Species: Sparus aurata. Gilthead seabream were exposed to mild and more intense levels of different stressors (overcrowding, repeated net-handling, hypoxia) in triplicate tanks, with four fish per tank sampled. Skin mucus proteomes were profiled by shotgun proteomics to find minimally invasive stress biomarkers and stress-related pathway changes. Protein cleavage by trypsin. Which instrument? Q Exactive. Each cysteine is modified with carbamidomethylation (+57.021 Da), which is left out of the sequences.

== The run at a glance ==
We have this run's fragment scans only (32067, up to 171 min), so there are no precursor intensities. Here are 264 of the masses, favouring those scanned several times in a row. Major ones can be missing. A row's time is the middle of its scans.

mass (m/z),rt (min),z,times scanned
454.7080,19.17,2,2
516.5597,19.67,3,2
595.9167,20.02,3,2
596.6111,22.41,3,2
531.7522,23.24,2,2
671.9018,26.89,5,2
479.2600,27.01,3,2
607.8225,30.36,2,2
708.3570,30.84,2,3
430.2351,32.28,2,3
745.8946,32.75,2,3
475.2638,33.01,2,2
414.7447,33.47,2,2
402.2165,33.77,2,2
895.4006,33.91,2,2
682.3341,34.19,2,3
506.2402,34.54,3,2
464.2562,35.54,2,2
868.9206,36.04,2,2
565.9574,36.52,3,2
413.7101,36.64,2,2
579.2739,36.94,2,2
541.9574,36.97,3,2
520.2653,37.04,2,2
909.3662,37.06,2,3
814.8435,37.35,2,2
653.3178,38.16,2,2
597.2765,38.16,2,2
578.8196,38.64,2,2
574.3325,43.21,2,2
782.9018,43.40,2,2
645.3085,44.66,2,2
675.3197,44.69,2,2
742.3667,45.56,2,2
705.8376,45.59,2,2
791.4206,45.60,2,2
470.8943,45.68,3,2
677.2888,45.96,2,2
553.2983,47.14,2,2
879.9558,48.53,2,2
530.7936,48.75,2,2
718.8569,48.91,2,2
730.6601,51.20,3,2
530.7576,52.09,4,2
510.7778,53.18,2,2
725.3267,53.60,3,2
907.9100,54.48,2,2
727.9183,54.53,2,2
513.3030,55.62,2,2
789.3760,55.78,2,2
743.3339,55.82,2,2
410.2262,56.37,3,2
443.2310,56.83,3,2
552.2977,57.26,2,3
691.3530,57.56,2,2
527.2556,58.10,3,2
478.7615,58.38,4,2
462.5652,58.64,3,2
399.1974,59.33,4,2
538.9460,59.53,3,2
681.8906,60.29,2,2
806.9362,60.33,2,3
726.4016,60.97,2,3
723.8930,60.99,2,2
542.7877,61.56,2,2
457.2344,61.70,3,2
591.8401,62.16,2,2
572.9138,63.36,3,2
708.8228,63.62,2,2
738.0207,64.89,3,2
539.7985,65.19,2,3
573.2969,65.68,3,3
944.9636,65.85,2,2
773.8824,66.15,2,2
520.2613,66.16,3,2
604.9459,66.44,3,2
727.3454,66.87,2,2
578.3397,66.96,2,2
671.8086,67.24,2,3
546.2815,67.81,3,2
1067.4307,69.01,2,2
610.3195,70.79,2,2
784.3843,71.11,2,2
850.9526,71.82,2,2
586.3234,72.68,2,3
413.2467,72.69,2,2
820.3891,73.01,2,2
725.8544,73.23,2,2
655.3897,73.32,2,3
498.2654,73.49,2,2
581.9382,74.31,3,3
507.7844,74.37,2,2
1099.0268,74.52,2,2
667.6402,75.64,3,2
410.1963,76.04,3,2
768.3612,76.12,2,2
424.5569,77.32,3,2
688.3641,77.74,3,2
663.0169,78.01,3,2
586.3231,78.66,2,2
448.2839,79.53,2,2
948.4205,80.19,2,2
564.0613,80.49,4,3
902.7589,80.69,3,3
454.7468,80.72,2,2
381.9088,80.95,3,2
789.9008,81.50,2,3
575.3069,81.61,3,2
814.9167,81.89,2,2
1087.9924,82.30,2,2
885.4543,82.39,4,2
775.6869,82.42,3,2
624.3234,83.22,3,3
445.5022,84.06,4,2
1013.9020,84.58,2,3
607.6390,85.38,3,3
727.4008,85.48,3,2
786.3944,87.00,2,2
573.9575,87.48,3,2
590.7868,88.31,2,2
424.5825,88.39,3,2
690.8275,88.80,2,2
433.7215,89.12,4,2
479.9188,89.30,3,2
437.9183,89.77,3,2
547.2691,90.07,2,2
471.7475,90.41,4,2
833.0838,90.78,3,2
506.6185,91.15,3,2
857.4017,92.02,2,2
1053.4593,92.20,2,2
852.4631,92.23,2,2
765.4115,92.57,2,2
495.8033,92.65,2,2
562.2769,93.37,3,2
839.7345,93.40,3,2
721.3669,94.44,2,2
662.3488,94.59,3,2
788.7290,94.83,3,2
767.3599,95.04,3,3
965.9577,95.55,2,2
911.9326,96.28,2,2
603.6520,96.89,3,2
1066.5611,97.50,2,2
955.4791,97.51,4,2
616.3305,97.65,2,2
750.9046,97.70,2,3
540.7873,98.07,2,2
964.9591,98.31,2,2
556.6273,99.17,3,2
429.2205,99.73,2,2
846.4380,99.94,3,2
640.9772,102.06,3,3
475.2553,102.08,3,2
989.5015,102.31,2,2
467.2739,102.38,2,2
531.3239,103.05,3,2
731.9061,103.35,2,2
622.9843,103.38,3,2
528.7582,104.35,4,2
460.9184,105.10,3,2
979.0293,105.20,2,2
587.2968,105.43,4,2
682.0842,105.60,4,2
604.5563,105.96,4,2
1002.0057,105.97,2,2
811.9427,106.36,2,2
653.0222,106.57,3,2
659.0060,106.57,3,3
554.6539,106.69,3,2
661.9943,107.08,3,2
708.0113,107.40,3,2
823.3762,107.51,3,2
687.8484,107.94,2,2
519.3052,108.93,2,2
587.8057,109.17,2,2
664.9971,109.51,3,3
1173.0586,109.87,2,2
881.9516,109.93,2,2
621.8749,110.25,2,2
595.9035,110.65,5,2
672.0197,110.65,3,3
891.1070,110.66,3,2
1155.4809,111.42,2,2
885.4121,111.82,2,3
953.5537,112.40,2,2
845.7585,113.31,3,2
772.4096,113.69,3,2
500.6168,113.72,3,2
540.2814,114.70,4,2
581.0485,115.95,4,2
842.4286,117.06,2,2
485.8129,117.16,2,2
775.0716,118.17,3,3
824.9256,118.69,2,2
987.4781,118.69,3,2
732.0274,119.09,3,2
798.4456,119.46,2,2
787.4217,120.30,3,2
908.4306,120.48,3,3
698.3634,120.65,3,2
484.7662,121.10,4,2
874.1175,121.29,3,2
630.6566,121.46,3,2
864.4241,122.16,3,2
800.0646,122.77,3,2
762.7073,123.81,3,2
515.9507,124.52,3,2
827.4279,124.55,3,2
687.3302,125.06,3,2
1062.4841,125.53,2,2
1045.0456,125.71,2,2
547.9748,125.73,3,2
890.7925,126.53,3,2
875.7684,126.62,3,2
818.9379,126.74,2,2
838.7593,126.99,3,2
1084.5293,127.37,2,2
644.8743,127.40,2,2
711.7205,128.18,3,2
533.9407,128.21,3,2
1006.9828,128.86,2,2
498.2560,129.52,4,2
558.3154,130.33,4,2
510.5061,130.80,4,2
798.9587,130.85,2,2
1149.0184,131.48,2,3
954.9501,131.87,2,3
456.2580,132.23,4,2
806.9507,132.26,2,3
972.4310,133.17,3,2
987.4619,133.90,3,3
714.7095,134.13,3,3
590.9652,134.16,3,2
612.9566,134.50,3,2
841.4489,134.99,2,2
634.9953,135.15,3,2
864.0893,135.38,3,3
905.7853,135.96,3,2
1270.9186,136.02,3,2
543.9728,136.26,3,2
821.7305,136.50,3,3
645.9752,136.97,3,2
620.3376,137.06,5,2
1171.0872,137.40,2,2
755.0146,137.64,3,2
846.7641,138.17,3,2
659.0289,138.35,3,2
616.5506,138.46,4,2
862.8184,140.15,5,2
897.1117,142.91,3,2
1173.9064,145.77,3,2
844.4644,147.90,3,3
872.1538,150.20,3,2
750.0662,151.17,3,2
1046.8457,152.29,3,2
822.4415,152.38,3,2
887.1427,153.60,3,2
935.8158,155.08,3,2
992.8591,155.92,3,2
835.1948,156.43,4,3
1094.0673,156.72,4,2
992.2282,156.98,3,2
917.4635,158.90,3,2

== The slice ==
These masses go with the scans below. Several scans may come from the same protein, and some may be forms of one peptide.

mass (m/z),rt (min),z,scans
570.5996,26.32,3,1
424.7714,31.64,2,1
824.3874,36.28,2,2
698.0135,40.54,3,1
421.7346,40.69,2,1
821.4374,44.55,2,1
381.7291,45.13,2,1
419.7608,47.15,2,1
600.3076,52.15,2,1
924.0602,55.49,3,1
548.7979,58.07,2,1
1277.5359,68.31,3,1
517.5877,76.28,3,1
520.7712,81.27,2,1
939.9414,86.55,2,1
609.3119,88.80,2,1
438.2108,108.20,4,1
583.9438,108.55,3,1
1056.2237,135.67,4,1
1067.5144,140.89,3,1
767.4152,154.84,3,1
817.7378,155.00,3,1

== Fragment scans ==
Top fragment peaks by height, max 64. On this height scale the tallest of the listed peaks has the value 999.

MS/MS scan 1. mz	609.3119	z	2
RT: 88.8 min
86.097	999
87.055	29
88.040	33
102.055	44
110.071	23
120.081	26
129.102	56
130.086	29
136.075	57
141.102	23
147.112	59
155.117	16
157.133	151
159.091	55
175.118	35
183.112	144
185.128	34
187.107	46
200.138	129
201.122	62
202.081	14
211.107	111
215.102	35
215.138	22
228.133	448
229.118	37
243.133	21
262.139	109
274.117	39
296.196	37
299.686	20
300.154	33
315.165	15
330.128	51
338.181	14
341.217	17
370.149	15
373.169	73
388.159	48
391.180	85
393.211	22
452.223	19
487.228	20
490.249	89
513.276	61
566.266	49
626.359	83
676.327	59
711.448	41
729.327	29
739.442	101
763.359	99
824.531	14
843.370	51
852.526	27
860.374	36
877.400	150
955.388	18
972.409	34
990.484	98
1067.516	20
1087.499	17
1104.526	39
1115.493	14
Matched peaks:
* 86.097 = immonium L/I
* 87.055 = immonium N
* 88.040 = immonium D
* 102.055 = immonium E
* 129.102 = y1-H2O
* 130.086 = y1-NH3
* 147.112 = y1
* 159.091 = immonium W
* 200.138 = a2
* 201.122 = int VE-CO
* 202.081 = int NS
* 211.107 = b2-NH3
* 228.133 = b2
* 229.118 = int VE
* 262.139 = y2
* 274.117 = int SW
* 315.165 = int INS
* 341.217 = b3
* 370.149 = int NSW-H2O
* 373.169 = y3-H2O
* 388.159 = int NSW
* 391.180 = y3
* 487.228 = y8-NH3++
* 490.249 = y4
* 676.327 = y5
* 763.359 = y6
* 860.374 = y7-NH3
* 877.400 = y7
* 990.484 = y8
* 1087.499 = y9-NH3
* 1104.526 = y9
Matches:
1. LNINSWVEDK, 0.99
Probable co-eluting peptide: LRNELLLENYNNYR/3 at m/z 608.65, with y1 175.118, y2 338.181, y3 452.223, b4 513.276, y4 566.266, b5 626.359, y5 729.327, b6 739.442, y6 843.370, b7 852.526, y7 972.409

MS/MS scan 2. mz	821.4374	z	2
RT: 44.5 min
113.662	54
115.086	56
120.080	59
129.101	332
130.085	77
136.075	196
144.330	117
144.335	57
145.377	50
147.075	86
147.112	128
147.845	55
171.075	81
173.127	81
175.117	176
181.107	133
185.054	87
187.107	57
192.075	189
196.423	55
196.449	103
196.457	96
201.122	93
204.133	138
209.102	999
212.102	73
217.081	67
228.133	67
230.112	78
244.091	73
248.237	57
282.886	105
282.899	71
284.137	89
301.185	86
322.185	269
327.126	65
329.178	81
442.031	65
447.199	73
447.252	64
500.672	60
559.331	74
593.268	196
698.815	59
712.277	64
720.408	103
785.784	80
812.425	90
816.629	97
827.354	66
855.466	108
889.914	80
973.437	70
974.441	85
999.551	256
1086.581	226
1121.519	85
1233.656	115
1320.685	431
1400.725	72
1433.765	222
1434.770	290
Matched peaks:
* 120.080 = immonium F
* 129.101 = y1-H2O
* 130.085 = y1-NH3
* 147.112 = y1
* 181.107 = a2
* 209.102 = b2
* 322.185 = b3
* 559.331 = y4
* 812.425 = precursor-H2O++
* 999.551 = y8
* 1086.581 = y9
* 1233.656 = y10
* 1320.685 = y11
* 1433.765 = y12
* 1434.770 = y12 isotope
Matches:
1. AHISFSPTLEQQRK, 0.99

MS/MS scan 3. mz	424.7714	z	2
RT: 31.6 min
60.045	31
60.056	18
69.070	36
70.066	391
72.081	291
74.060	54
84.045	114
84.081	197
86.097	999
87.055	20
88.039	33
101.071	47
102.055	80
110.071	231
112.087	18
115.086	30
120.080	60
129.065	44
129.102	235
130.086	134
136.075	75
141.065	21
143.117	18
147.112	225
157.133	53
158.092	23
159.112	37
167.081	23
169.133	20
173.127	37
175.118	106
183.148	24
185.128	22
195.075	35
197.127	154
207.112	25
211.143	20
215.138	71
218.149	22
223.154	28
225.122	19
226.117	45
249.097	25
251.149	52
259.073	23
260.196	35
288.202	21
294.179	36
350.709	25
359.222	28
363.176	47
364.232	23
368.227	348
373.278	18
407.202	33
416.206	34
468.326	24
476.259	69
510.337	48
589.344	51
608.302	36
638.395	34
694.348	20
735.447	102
Matched peaks:
* 70.066 = immonium P
* 84.045 = immonium Q-NH3
* 84.081 = immonium K-NH3
* 86.097 = immonium L/I
* 101.071 = immonium Q
* 110.071 = immonium H
* 129.102 = y1-H2O
* 130.086 = y1-NH3
* 147.112 = y1
* 183.148 = a2
* 211.143 = b2
* 223.154 = int HL-CO
* 226.117 = int PQ
* 251.149 = int HL
* 260.196 = y2
* 363.176 = int PQH
* 364.232 = int HLL
* 368.227 = y6++
* 373.278 = y3
* 476.259 = b4
* 510.337 = y4
* 589.344 = b5
* 638.395 = y5
* 735.447 = y6
Matches:
1. IPQHLLK, 0.99

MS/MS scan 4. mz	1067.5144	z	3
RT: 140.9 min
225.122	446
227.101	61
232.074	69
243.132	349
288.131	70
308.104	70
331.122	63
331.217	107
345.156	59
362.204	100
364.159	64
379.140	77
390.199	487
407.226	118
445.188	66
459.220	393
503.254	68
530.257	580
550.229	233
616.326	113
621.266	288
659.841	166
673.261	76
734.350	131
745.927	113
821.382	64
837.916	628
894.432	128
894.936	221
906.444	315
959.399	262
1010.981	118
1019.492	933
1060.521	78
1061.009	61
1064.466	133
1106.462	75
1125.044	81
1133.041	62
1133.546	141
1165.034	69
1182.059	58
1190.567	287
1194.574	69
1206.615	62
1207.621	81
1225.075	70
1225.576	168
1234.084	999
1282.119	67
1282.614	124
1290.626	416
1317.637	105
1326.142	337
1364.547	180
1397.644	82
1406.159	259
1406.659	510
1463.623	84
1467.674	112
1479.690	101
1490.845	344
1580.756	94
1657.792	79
Matched peaks:
* 225.122 = b2-H2O
* 227.101 = int PE
* 232.074 = int CA
* 243.132 = b2
* 308.104 = int FC
* 331.122 = int SNE
* 331.217 = y2
* 345.156 = int CAI
* 362.204 = a3
* 364.159 = int PEH
* 379.140 = int FCA
* 390.199 = b3
* 550.229 = b4
* 616.326 = y10++
* 621.266 = b5
* 659.841 = y11++
* 734.350 = b6
* 821.382 = b7
* 837.916 = y14++
* 906.444 = y15++
* 1010.981 = y17-NH3++
* 1019.492 = y17++
* 1060.521 = y18-NH3++
* 1064.466 = b9
* 1133.546 = y19++
* 1182.059 = y20-NH3++
* 1190.567 = y20++
* 1225.075 = y21-H2O++
* 1225.576 = y21-NH3++
* 1234.084 = y21++
* 1282.119 = y22-NH3++
* 1282.614 = y22-NH3++ isotope
* 1290.626 = y22++
* 1317.637 = y23-NH3++
* 1326.142 = y23++
* 1397.644 = y24-NH3++
* 1406.159 = y24++
* 1406.659 = y24++ isotope
* 1479.690 = y25++
* 1657.792 = y14-NH3
Matches:
1. [Acetyl]-SLFCAISNEVPEHPCVSPVSNQVFERR, 0.99

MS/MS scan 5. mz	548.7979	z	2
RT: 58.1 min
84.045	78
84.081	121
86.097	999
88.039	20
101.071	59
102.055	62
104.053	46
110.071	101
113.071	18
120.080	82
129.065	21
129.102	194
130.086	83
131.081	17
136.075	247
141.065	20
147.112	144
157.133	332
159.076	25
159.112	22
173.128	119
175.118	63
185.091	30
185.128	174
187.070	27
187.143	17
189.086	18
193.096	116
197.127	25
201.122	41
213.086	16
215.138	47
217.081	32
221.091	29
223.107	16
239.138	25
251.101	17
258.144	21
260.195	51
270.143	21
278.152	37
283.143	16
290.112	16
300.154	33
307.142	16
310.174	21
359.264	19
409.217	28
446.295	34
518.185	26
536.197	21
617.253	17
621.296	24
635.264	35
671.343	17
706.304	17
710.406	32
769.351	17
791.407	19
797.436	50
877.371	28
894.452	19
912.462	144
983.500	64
Matched peaks:
* 84.081 = immonium K-NH3
* 86.097 = immonium L/I
* 88.039 = immonium D
* 129.102 = y1-H2O
* 130.086 = y1-NH3
* 136.075 = immonium Y
* 147.112 = y1
* 157.133 = a2
* 159.076 = int AD-CO
* 185.128 = b2
* 187.070 = int AD
* 189.086 = int TS
* 223.107 = int SY-CO
* 251.101 = int SY
* 260.195 = y2
* 300.154 = b3
* 359.264 = y3
* 446.295 = y4
* 710.406 = y6
* 797.436 = y7
* 894.452 = y8-H2O
* 912.462 = y8
* 983.500 = y9
Matches:
1. LADSYTSVIK, 0.99

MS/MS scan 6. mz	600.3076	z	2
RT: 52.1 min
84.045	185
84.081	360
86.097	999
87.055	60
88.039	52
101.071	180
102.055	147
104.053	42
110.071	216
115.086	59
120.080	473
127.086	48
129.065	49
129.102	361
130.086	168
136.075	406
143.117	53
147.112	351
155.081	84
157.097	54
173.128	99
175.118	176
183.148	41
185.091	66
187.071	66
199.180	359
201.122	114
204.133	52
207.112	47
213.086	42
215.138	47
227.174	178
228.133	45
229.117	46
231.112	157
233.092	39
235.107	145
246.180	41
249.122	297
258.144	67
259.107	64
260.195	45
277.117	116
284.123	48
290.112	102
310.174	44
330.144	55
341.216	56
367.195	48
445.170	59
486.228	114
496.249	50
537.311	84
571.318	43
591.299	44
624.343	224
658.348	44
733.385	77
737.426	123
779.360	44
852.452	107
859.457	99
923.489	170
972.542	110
Matched peaks:
* 84.045 = immonium E-H2O
* 84.081 = immonium K-NH3
* 86.097 = immonium L/I
* 88.039 = immonium D
* 102.055 = a1
* 120.080 = immonium F
* 129.102 = y1-H2O
* 130.086 = y1-NH3
* 136.075 = immonium Y
* 147.112 = y1
* 173.128 = int LS-CO
* 187.071 = int AD
* 201.122 = int LS
* 207.112 = int AY-CO
* 229.117 = int DL
* 235.107 = int AY
* 249.122 = a2
* 259.107 = b2-H2O
* 277.117 = b2
* 330.144 = b3-H2O
* 445.170 = b4-H2O
* 537.311 = y4
* 591.299 = precursor-H2O++
* 624.343 = y5
* 737.426 = y6
* 852.452 = y7
* 923.489 = y8
Matches:
1. EFADLSAYRK, 0.99

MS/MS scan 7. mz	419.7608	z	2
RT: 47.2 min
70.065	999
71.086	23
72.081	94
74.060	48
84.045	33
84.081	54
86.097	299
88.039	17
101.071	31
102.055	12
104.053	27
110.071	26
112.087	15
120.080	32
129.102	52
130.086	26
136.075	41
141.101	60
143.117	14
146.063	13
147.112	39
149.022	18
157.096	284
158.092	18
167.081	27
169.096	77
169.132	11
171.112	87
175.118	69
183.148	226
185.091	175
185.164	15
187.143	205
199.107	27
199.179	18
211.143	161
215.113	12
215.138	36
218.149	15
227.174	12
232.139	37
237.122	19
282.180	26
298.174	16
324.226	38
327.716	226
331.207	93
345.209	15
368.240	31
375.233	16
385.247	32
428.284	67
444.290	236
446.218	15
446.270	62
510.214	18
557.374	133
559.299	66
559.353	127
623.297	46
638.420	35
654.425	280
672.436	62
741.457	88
Matched peaks:
* 70.065 = immonium P
* 72.081 = immonium V
* 86.097 = immonium L/I
* 112.087 = immonium R-NH3
* 157.096 = a2
* 158.092 = y1-NH3
* 167.081 = b2-H2O
* 175.118 = y1
* 183.148 = int PL-CO
* 185.091 = b2
* 199.179 = int LL-CO
* 211.143 = int PL
* 215.113 = y2-NH3
* 227.174 = int LL
* 232.139 = y2
* 298.174 = int SPL
* 324.226 = int PLL
* 327.716 = y6++
* 331.207 = y3
* 444.290 = y4
* 557.374 = y5
* 654.425 = y6
* 741.457 = y7
Matches:
1. PSPLLVGR, 0.90

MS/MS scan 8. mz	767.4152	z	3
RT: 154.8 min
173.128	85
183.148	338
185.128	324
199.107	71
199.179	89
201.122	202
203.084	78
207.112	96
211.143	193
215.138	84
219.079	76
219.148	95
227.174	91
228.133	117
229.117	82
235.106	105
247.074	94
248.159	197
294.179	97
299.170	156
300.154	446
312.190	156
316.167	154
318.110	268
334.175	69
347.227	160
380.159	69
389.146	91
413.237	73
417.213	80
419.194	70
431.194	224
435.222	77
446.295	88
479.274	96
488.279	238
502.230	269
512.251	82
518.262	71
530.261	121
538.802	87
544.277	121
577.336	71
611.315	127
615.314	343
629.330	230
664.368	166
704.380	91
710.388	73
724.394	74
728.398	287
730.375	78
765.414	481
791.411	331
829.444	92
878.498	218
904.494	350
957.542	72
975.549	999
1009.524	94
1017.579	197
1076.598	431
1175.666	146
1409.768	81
Matched peaks:
* 173.128 = int VT-CO
* 183.148 = int PL-CO
* 185.128 = b2
* 199.107 = int TP
* 199.179 = int LL-CO
* 201.122 = int VT
* 203.084 = int MA
* 207.112 = int SF-CO
* 211.143 = int PL
* 215.138 = y4-NH3++
* 219.079 = int SM
* 227.174 = int LL
* 229.117 = int LD
* 235.106 = int SF
* 247.074 = int DM
* 248.159 = y2
* 294.179 = int TPL-H2O
* 300.154 = b3
* 312.190 = int TPL
* 316.167 = int MAL
* 318.110 = int DMA
* 334.175 = int SFV
* 347.227 = y3
* 413.237 = int TPLT
* 417.213 = int SMVV
* 419.194 = int TSMV
* 431.194 = b4
* 435.222 = int SFVT
* 446.295 = y4
* 479.274 = y9-H2O++
* 488.279 = y9++
* 502.230 = b5
* 530.261 = int PLTSM
* 538.802 = y10++
* 577.336 = y5
* 615.314 = b6
* 629.330 = int PLTSMV
* 664.368 = y6
* 710.388 = b7-H2O
* 728.398 = b7
* 765.414 = y7
* 878.498 = y8
* 957.542 = y9-H2O
* 975.549 = y9
* 1076.598 = y10
* 1175.666 = y11
* 1409.768 = y13
Matches:
1. ALDMALLYSFVTPLTSMVVTK, 0.99

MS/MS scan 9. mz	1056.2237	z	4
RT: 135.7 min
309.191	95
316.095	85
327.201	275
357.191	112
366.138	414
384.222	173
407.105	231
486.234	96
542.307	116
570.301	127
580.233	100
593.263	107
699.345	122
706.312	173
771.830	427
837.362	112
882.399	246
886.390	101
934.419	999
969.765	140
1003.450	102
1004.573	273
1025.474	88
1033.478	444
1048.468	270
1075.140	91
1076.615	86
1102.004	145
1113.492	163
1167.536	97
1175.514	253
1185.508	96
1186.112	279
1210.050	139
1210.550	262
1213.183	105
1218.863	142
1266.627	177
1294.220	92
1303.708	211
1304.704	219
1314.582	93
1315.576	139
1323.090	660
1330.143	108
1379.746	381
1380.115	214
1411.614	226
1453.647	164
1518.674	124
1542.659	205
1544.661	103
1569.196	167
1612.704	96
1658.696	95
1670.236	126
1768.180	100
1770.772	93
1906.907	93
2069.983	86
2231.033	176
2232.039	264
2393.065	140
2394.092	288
Matched peaks:
* 309.191 = b3-H2O
* 327.201 = b3
* 357.191 = int LGW
* 384.222 = b4
* 486.234 = int LGWE
* 542.307 = a5
* 570.301 = b5
* 580.233 = int PESEH
* 593.263 = y11++
* 699.345 = b6
* 706.312 = y13++
* 771.830 = y14++
* 837.362 = y8
* 882.399 = y24+++
* 934.419 = y9
* 1033.478 = y19++
* 1048.468 = y10
* 1075.140 = y29+++
* 1102.004 = y20++
* 1185.508 = y11
* 1210.050 = y22++
* 1210.550 = y22++ isotope
* 1323.090 = y24++
* 1380.115 = y25++
* 1411.614 = y13
* 1453.647 = y26++
* 1542.659 = y14
* 1770.772 = y16
Matches:
1. NVLGWEDANSTEFNPESEHPVVIDMPEHNPGQMGGTMR, 0.99

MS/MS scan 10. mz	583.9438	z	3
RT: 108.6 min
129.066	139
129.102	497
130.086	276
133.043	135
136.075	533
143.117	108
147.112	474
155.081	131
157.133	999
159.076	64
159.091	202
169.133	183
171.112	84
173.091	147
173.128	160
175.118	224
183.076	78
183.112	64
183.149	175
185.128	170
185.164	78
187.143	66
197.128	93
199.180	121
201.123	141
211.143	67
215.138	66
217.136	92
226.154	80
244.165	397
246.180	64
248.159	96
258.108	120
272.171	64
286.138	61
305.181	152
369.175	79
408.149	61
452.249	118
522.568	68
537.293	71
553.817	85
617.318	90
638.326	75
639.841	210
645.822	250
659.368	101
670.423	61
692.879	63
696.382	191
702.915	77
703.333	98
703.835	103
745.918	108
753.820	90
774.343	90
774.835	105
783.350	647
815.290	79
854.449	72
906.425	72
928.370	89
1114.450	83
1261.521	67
Matched peaks:
* 129.102 = y1-H2O
* 130.086 = y1-NH3
* 133.043 = immonium C(cam)
* 147.112 = y1
* 157.133 = a2
* 159.091 = immonium W
* 185.128 = b2
* 248.159 = y2
* 305.181 = y3
* 452.249 = y4
* 522.568 = y12+++
* 638.326 = y5
* 645.822 = y10++
* 703.333 = y11++
* 703.835 = y11++ isotope
* 774.343 = y12-H2O++
* 774.835 = y12-NH3++
* 783.350 = y12++
Matches:
1. AICDHMRDIWFGTK, 0.99

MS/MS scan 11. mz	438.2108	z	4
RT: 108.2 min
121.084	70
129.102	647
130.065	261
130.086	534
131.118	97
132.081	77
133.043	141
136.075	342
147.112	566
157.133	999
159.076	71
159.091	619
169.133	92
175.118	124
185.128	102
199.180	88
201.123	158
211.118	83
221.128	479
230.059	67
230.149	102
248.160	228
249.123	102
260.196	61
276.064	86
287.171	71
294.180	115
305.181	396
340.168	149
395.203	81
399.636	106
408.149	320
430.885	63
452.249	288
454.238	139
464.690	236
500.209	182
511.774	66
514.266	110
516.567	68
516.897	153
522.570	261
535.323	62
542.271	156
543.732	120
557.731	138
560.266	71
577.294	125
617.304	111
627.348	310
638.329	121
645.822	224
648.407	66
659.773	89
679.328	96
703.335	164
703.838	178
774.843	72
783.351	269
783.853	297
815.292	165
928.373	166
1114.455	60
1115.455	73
The same neutral mass as scan 10, in a different charge state and at about the same time. The peaks in common include scan 10's y2, y3, y4, y5, y10++, y11++, y12++ and y12+++.
Matched peaks:
* 129.102 = y1-H2O
* 130.086 = y1-NH3
* 133.043 = immonium C(cam)
* 147.112 = y1
* 157.133 = a2
* 159.076 = int GT
* 159.091 = immonium W
* 185.128 = b2
* 230.149 = y2-H2O
* 248.160 = y2
* 276.064 = int CD
* 287.171 = y3-H2O
* 305.181 = y3
* 430.885 = y10+++
* 452.249 = y4
* 500.209 = b8++
* 511.774 = y8++
* 522.570 = y12+++
* 560.266 = y13+++
* 577.294 = y9++
* 638.329 = y5
* 645.822 = y10++
* 703.335 = y11++
* 703.838 = y11++ isotope
* 774.843 = y12-NH3++
* 783.351 = y12++
* 783.853 = y12++ isotope
Matches:
1. AICDHMRDIWFGTK, 0.99

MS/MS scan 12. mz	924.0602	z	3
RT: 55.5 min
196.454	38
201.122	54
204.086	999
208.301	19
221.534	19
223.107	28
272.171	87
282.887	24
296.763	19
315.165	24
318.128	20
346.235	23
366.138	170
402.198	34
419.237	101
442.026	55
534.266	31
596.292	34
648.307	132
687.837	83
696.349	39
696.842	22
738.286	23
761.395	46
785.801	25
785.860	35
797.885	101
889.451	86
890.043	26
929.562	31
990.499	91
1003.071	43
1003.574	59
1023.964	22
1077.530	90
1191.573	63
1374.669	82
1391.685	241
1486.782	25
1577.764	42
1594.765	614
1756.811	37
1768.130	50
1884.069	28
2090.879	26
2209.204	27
Matched peaks:
* 201.122 = b2
* 204.086 = HexNAc oxonium
* 272.171 = y2
* 315.165 = b3
* 366.138 = HexHexNAc oxonium
* 402.198 = b4
* 419.237 = y3
* 534.266 = y4
* 596.292 = y10++
* 648.307 = y5
* 696.349 = Y0++
* 761.395 = y6
* 797.885 = Y1++
* 889.451 = y7
* 990.499 = y8
* 1077.530 = y9
* 1191.573 = y10
* 1391.685 = Y0
* 1594.765 = Y1
Matches:
1. SIN[Glycan:HexNAc2Hex6]STQINDFPR, 0.90

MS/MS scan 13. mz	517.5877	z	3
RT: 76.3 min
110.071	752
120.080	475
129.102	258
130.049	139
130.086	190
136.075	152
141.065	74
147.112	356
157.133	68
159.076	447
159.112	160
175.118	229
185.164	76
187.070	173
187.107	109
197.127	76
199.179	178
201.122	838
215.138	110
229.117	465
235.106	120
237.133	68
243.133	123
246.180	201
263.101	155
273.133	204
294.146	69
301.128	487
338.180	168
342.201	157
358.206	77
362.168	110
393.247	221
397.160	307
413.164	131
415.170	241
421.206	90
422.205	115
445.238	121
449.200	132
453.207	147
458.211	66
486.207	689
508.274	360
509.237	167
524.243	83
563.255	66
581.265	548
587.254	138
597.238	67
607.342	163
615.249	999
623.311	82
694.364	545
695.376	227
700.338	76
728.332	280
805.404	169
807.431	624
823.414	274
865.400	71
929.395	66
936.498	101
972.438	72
Matched peaks:
* 110.071 = immonium H
* 120.080 = immonium F
* 129.102 = y1-H2O
* 130.086 = y1-NH3
* 136.075 = immonium Y
* 147.112 = y1
* 159.112 = int SV-CO
* 187.107 = int SV
* 197.127 = y3++
* 215.138 = int EL-CO
* 235.106 = int DF-CO
* 243.133 = int EL
* 246.180 = y2
* 263.101 = int DF
* 273.133 = a2
* 301.128 = b2
* 362.168 = int VDF
* 393.247 = y3
* 397.160 = b3-H2O
* 415.170 = b3
* 449.200 = int SVDF
* 458.211 = a4
* 486.207 = b4
* 508.274 = y4
* 587.254 = a5
* 597.238 = b5-H2O
* 607.342 = y5
* 615.249 = b5
* 700.338 = a6
* 728.332 = b6
* 805.404 = y7-H2O
* 823.414 = y7
* 936.498 = y8
Matches:
1. HYNAELESVDFVK, 0.99

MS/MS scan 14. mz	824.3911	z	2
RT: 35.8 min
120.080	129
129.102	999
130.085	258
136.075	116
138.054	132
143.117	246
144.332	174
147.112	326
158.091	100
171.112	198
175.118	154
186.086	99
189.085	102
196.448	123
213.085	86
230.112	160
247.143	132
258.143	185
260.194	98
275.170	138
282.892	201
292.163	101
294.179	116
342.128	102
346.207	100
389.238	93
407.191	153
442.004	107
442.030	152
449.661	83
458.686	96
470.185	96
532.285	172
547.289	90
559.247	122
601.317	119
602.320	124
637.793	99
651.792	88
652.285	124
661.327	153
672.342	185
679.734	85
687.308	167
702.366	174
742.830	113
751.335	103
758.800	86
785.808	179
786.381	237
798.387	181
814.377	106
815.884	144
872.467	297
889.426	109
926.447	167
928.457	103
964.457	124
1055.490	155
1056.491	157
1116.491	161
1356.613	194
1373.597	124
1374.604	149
Matched peaks:
* 129.102 = y1-H2O
* 130.085 = y1-NH3
* 136.075 = immonium Y
* 147.112 = y1
* 258.143 = y2-NH3
* 275.170 = y2
* 292.163 = b2
* 346.207 = y3
* 407.191 = b3
* 532.285 = y4
* 651.792 = b11++
* 661.327 = y5
* 687.308 = b12++
* 742.830 = b13-NH3++
* 751.335 = b13++
* 798.387 = y6
* 815.884 = precursor-NH3++
* 926.447 = y8
* 1055.490 = y9
* 1056.491 = y9 isotope
* 1116.491 = b10
* 1356.613 = y12
* 1373.597 = b12
* 1374.604 = b12 isotope
Matches:
1. KYDSVEGAHEWAQK, 0.99

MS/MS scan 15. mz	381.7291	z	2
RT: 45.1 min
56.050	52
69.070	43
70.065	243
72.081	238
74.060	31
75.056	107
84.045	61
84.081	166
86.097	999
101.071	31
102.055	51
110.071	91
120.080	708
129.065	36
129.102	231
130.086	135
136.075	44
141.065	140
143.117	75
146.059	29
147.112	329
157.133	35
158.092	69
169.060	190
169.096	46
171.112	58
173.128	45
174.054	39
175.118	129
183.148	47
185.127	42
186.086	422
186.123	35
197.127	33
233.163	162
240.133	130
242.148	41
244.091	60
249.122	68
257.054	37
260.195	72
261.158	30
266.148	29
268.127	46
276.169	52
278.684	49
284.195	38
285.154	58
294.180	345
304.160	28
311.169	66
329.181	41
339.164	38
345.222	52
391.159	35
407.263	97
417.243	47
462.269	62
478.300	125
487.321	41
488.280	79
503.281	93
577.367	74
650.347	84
Matched peaks:
* 72.081 = immonium V
* 84.081 = immonium K-NH3
* 86.097 = immonium L/I
* 120.080 = immonium F
* 129.102 = y1-H2O
* 130.086 = y1-NH3
* 143.117 = int VA-CO
* 147.112 = y1
* 157.133 = int AI-CO
* 158.092 = a2
* 169.060 = b2-NH3
* 171.112 = int VA
* 185.127 = int AI
* 186.086 = b2
* 233.163 = int IF-CO
* 261.158 = int IF
* 268.127 = b3-NH3
* 276.169 = y2-H2O
* 284.195 = int VAI
* 285.154 = b3
* 294.180 = y2
* 339.164 = b4-NH3
* 407.263 = y3
* 478.300 = y4
* 577.367 = y5
Matches:
1. ANVAIFK, 0.99

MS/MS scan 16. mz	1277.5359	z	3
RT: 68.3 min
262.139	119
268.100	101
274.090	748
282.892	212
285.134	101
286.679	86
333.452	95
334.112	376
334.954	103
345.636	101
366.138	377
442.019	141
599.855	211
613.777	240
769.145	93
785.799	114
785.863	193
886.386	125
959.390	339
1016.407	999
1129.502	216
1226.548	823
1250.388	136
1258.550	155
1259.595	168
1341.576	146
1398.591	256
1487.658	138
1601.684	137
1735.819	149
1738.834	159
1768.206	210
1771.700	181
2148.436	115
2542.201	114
Matched peaks:
* 262.139 = y2
* 366.138 = y5-NH3++
* 613.777 = y10++
* 886.386 = b9
* 959.390 = y7
* 1016.407 = y8
* 1129.502 = b12
* 1226.548 = y10
* 1258.550 = b13
* 1341.576 = y11
* 1398.591 = y12
* 1487.658 = b15
* 1601.684 = b16
* 1771.700 = y15
Matches:
1. AVNGEDKGDSGVETQNSEGNADEEGDPLGPNCYYDK, 0.90

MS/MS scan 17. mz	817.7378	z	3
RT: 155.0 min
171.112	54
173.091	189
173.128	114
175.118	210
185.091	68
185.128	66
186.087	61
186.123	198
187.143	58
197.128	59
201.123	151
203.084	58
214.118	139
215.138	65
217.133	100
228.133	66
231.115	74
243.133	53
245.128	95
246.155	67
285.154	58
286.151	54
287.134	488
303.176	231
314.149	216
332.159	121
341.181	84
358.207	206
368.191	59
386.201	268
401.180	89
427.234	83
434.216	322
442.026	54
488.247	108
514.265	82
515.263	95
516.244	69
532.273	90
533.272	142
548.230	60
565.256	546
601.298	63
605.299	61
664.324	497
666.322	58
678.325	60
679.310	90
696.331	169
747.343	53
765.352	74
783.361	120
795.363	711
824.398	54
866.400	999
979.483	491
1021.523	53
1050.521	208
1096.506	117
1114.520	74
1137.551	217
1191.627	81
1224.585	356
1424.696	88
Matched peaks:
* 173.091 = b2
* 173.128 = int SI-CO
* 175.118 = y1
* 185.091 = int SP
* 185.128 = int AL
* 186.087 = int AN
* 186.123 = int NV-CO
* 201.123 = int SI
* 203.084 = int AM
* 214.118 = int NV
* 217.133 = int PF-CO
* 231.115 = int MV
* 245.128 = int PF
* 246.155 = y2
* 285.154 = int ANV
* 286.151 = y3-NH3
* 287.134 = b3
* 303.176 = y3
* 314.149 = int SPF-H2O
* 332.159 = int SPF
* 358.207 = a4
* 368.191 = b4-H2O
* 386.201 = b4
* 434.216 = y4
* 515.263 = b5-H2O
* 516.244 = b5-NH3
* 532.273 = int PFSIS
* 533.272 = b5
* 548.230 = y5-NH3
* 565.256 = y5
* 664.324 = y6
* 678.325 = b6-H2O
* 679.310 = b6-NH3
* 696.331 = b6
* 765.352 = b7-H2O
* 783.361 = b7
* 795.363 = y7
* 866.400 = y8
* 979.483 = y9
* 1050.521 = y10
* 1096.506 = b10-H2O
* 1114.520 = b10
* 1137.551 = y11
* 1224.585 = y12
* 1424.696 = y14
Matches:
1. TANVFYSPFSISSALAMVMMGAR, 0.99

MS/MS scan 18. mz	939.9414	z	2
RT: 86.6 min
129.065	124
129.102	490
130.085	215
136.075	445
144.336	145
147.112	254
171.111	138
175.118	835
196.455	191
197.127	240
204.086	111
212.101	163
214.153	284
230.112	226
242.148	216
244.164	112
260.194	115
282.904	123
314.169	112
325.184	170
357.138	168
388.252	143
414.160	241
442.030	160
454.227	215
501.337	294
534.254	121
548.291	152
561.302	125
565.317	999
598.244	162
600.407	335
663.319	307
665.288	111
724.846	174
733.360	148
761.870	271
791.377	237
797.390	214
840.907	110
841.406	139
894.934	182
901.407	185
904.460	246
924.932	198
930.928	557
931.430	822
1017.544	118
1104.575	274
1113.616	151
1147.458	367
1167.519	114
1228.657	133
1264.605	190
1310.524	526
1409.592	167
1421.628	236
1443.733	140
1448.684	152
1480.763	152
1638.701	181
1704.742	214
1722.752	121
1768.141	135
Matched peaks:
* 129.065 = int AG
* 136.075 = immonium Y
* 175.118 = y1
* 357.138 = b4
* 414.160 = b5
* 548.291 = y4-NH3
* 561.302 = y9++
* 565.317 = y4
* 598.244 = b7
* 663.319 = y5-NH3
* 724.846 = y12-NH3++
* 733.360 = y12++
* 761.870 = y13++
* 791.377 = y6-NH3
* 797.390 = y14++
* 840.907 = y15++
* 841.406 = y15++ isotope
* 904.460 = y7-NH3
* 930.928 = precursor-H2O++
* 931.430 = precursor-NH3++
* 1017.544 = y8-NH3
* 1104.575 = y9-NH3
* 1264.605 = y10-NH3
* 1448.684 = y12-NH3
* 1704.742 = b16
Matches:
1. [Gln->pyro-Glu]-QSSAGPSCSLLQDAYRR, 0.99
Probable co-eluting peptide: QITQVYGFYDECQTK/2 at m/z 940.43, with y1 147.112, b2 242.148, y5 665.288, y10 1310.524, y11 1409.592, y13 1638.701

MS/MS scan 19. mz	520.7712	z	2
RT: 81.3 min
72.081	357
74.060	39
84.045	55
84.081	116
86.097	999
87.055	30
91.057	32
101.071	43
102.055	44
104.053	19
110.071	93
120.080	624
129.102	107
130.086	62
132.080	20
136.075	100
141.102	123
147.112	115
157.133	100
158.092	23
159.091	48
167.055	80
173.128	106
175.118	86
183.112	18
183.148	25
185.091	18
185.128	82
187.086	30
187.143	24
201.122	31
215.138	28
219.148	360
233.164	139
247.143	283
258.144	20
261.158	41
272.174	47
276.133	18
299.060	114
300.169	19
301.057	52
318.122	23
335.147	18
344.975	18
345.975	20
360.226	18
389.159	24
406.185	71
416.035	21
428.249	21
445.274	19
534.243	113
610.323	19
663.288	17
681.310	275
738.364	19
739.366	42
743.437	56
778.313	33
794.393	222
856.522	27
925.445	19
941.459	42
Matched peaks:
* 72.081 = immonium V
* 84.045 = immonium Q-NH3
* 86.097 = immonium L/I
* 101.071 = immonium Q
* 120.080 = immonium F
* 158.092 = y1-NH3
* 175.118 = y1
* 219.148 = a2
* 233.164 = int FI-CO
* 247.143 = b2
* 261.158 = int FI
* 276.133 = int FQ
* 318.122 = y2-NH3
* 335.147 = y2
* 360.226 = b3
* 389.159 = y3-NH3
* 406.185 = y3
* 534.243 = y4
* 681.310 = y5
* 794.393 = y6
* 941.459 = y7
Matches:
1. VFIFQACR, 0.99

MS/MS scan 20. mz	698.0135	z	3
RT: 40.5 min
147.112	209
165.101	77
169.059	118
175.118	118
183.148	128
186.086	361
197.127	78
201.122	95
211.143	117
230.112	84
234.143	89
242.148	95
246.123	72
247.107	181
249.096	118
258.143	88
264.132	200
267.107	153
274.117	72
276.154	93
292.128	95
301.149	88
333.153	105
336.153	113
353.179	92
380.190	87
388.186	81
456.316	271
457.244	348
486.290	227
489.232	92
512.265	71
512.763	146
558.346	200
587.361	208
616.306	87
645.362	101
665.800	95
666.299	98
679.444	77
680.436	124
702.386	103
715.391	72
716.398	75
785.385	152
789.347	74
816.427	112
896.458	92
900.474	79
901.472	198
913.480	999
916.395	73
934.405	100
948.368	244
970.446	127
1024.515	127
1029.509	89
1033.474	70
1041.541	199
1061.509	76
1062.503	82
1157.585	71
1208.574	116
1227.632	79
Matched peaks:
* 147.112 = y1
* 230.112 = int TQ
* 264.132 = a2
* 274.117 = b2-H2O
* 292.128 = b2
* 301.149 = int TQA
* 388.186 = b3-NH3
* 457.244 = y8++
* 489.232 = b4-NH3
* 512.265 = y9-H2O++
* 512.763 = y9-NH3++
* 587.361 = y5
* 616.306 = b5-H2O
* 702.386 = y6
* 816.427 = y7
* 896.458 = y8-NH3
* 913.480 = y8
* 934.405 = b8-H2O
* 1024.515 = y9-NH3
* 1033.474 = b9-H2O
* 1041.541 = y9
* 1227.632 = y11
Matches:
1. QYLTQACSVQPNDANVRK, 0.90
Probable co-eluting peptide: GQFCGQAGTPLEK/2 at m/z 696.83, with b2 186.086, y2 276.154, b3 333.153, y4 486.290, y7 715.391, y9 900.474

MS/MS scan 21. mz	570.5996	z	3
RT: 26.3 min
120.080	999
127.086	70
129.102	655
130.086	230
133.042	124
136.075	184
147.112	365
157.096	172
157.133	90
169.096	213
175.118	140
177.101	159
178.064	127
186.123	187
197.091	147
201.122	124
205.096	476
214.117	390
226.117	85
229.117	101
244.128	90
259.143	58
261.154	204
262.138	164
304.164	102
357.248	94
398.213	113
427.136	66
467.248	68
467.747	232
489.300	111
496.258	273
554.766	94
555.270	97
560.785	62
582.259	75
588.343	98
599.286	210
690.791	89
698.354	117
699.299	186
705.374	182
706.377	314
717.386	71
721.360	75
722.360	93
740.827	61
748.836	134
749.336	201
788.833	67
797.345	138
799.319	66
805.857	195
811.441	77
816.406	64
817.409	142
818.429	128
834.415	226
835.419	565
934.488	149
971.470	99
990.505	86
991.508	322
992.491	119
Matched peaks:
* 129.102 = y1-H2O
* 130.086 = y1-NH3
* 133.042 = immonium C(cam)
* 147.112 = y1
* 186.123 = a2
* 197.091 = b2-NH3
* 214.117 = b2
* 244.128 = y2-NH3
* 261.154 = y2
* 398.213 = y3
* 427.136 = int CEH
* 554.766 = y9++
* 555.270 = y9++ isotope
* 582.259 = y5-NH3
* 599.286 = y5
* 690.791 = y11-NH3++
* 698.354 = y6
* 699.299 = y11++
* 748.836 = y12++
* 749.336 = y12++ isotope
* 797.345 = y13-NH3++
* 805.857 = y13++
* 811.441 = y7
* 971.470 = y8
Matches:
1. VNVCEHCLVSNHNK, 0.99

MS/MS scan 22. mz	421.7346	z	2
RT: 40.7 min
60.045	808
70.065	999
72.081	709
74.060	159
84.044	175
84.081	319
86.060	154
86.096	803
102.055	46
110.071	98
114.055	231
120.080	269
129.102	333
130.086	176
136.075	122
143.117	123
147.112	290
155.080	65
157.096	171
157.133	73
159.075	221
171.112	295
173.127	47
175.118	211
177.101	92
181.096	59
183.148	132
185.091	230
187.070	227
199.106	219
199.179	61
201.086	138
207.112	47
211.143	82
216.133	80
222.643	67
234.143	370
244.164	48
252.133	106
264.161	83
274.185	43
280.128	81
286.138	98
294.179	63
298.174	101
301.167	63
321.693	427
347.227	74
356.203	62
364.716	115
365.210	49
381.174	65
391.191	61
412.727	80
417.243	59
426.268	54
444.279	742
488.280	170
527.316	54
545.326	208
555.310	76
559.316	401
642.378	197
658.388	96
Matched peaks:
* 60.045 = immonium S
* 70.065 = immonium P
* 74.060 = immonium T
* 84.081 = immonium K-NH3
* 86.060 = a1
* 86.096 = immonium L/I
* 114.055 = b1
* 129.102 = y1-H2O
* 130.086 = y1-NH3
* 147.112 = y1
* 157.096 = int SP-CO
* 171.112 = int PT-CO
* 181.096 = int PT-H2O
* 183.148 = int PL-CO
* 185.091 = int SP
* 199.106 = int PT
* 201.086 = b2
* 211.143 = int PL
* 216.133 = y2-H2O
* 222.643 = y4++
* 234.143 = y2
* 264.161 = y5-H2O++
* 280.128 = b3-H2O
* 286.138 = int SPT
* 298.174 = int PLS
* 321.693 = y6++
* 347.227 = y3
* 356.203 = y7-H2O++
* 365.210 = y7++
* 381.174 = b4-H2O
* 412.727 = precursor-H2O++
* 426.268 = y4-H2O
* 444.279 = y4
* 527.316 = y5-H2O
* 545.326 = y5
* 642.378 = y6
Matches:
1. [Acetyl]-ASPTPLSK, 0.99

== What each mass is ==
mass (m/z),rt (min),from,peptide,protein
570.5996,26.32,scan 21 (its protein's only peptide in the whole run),VNVCEHCLVSNHNK,ZFPL1 (rests on one peptide)
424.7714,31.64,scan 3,IPQHLLK,Serpin B6 (A0A671Z396)
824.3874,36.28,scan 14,KYDSVEGAHEWAQK,cpdp
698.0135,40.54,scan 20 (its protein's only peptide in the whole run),QYLTQACSVQPNDANVRK,ttc9c (rests on one peptide)
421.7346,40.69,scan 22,[Acetyl]-ASPTPLSK,Serpin B6 (A0A671Z396)
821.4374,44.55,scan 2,AHISFSPTLEQQRK,ITIH3
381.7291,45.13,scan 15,ANVAIFK,MDH1
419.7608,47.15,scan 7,PSPLLVGR,-
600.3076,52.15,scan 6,EFADLSAYRK,LSM14A
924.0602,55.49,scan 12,SIN[Glycan:HexNAc2Hex6]STQINDFPR,HEXB
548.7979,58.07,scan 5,LADSYTSVIK,CTPS1
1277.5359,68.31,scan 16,AVNGEDKGDSGVETQNSEGNADEEGDPLGPNCYYDK,LSM14A
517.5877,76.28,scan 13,HYNAELESVDFVK,Serpin B6 (A0A671Z396)
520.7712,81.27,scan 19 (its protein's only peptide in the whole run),VFIFQACR,CASP6 (rests on one peptide)
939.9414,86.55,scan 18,[Gln->pyro-Glu]-QSSAGPSCSLLQDAYRR,HEXB
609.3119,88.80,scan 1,LNINSWVEDK,Serpin B6 (A0A671Z396)
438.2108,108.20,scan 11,AICDHMRDIWFGTK,MDH1
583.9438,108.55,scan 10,AICDHMRDIWFGTK,MDH1
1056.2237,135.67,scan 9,NVLGWEDANSTEFNPESEHPVVIDMPEHNPGQMGGTMR,CTPS1
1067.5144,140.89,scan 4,[Acetyl]-SLFCAISNEVPEHPCVSPVSNQVFERR,PRPF19
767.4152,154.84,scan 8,ALDMALLYSFVTPLTSMVVTK,ITIH3
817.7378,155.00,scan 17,TANVFYSPFSISSALAMVMMGAR,Serpin B6 (A0A671Z396)

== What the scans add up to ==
- Scans 1, 3, 13, 17 and 22: 5 peptides of Serpin B6 (LOC115569725, A0A671Z396). These scans cover residues 2-9, 28-50, 88-94, 156-168 and 175-184 of its 425 residues.
- Scans 2 and 8: 2 peptides of Inter-alpha-trypsin inhibitor heavy chain H3 (ITIH3, A0A671VC43). These scans cover residues 235-248 and 590-610 of its 886 residues.
- Scans 5 and 9: 2 peptides of CTP synthase (CTPS1, A0A671WKC8). These scans cover residues 322-331 and 424-461 of its 601 residues.
- Scans 6 and 16: 2 peptides of LSM14A mRNA processing body assembly factor a (LSM14A, A0A671TGE9). These scans cover residues 354-389 and 488-497 of its 503 residues.
- Scans 10, 11 and 15: 2 peptides of Malate dehydrogenase (MDH1, A0A671TE49). These scans cover residues 122-128 and 267-280 of its 351 residues.
- Scans 12 and 18: 2 peptides of Beta-hexosaminidase (HEXB, A0A671W3X0). These scans cover residues 77-93 and 183-194 of its 556 residues.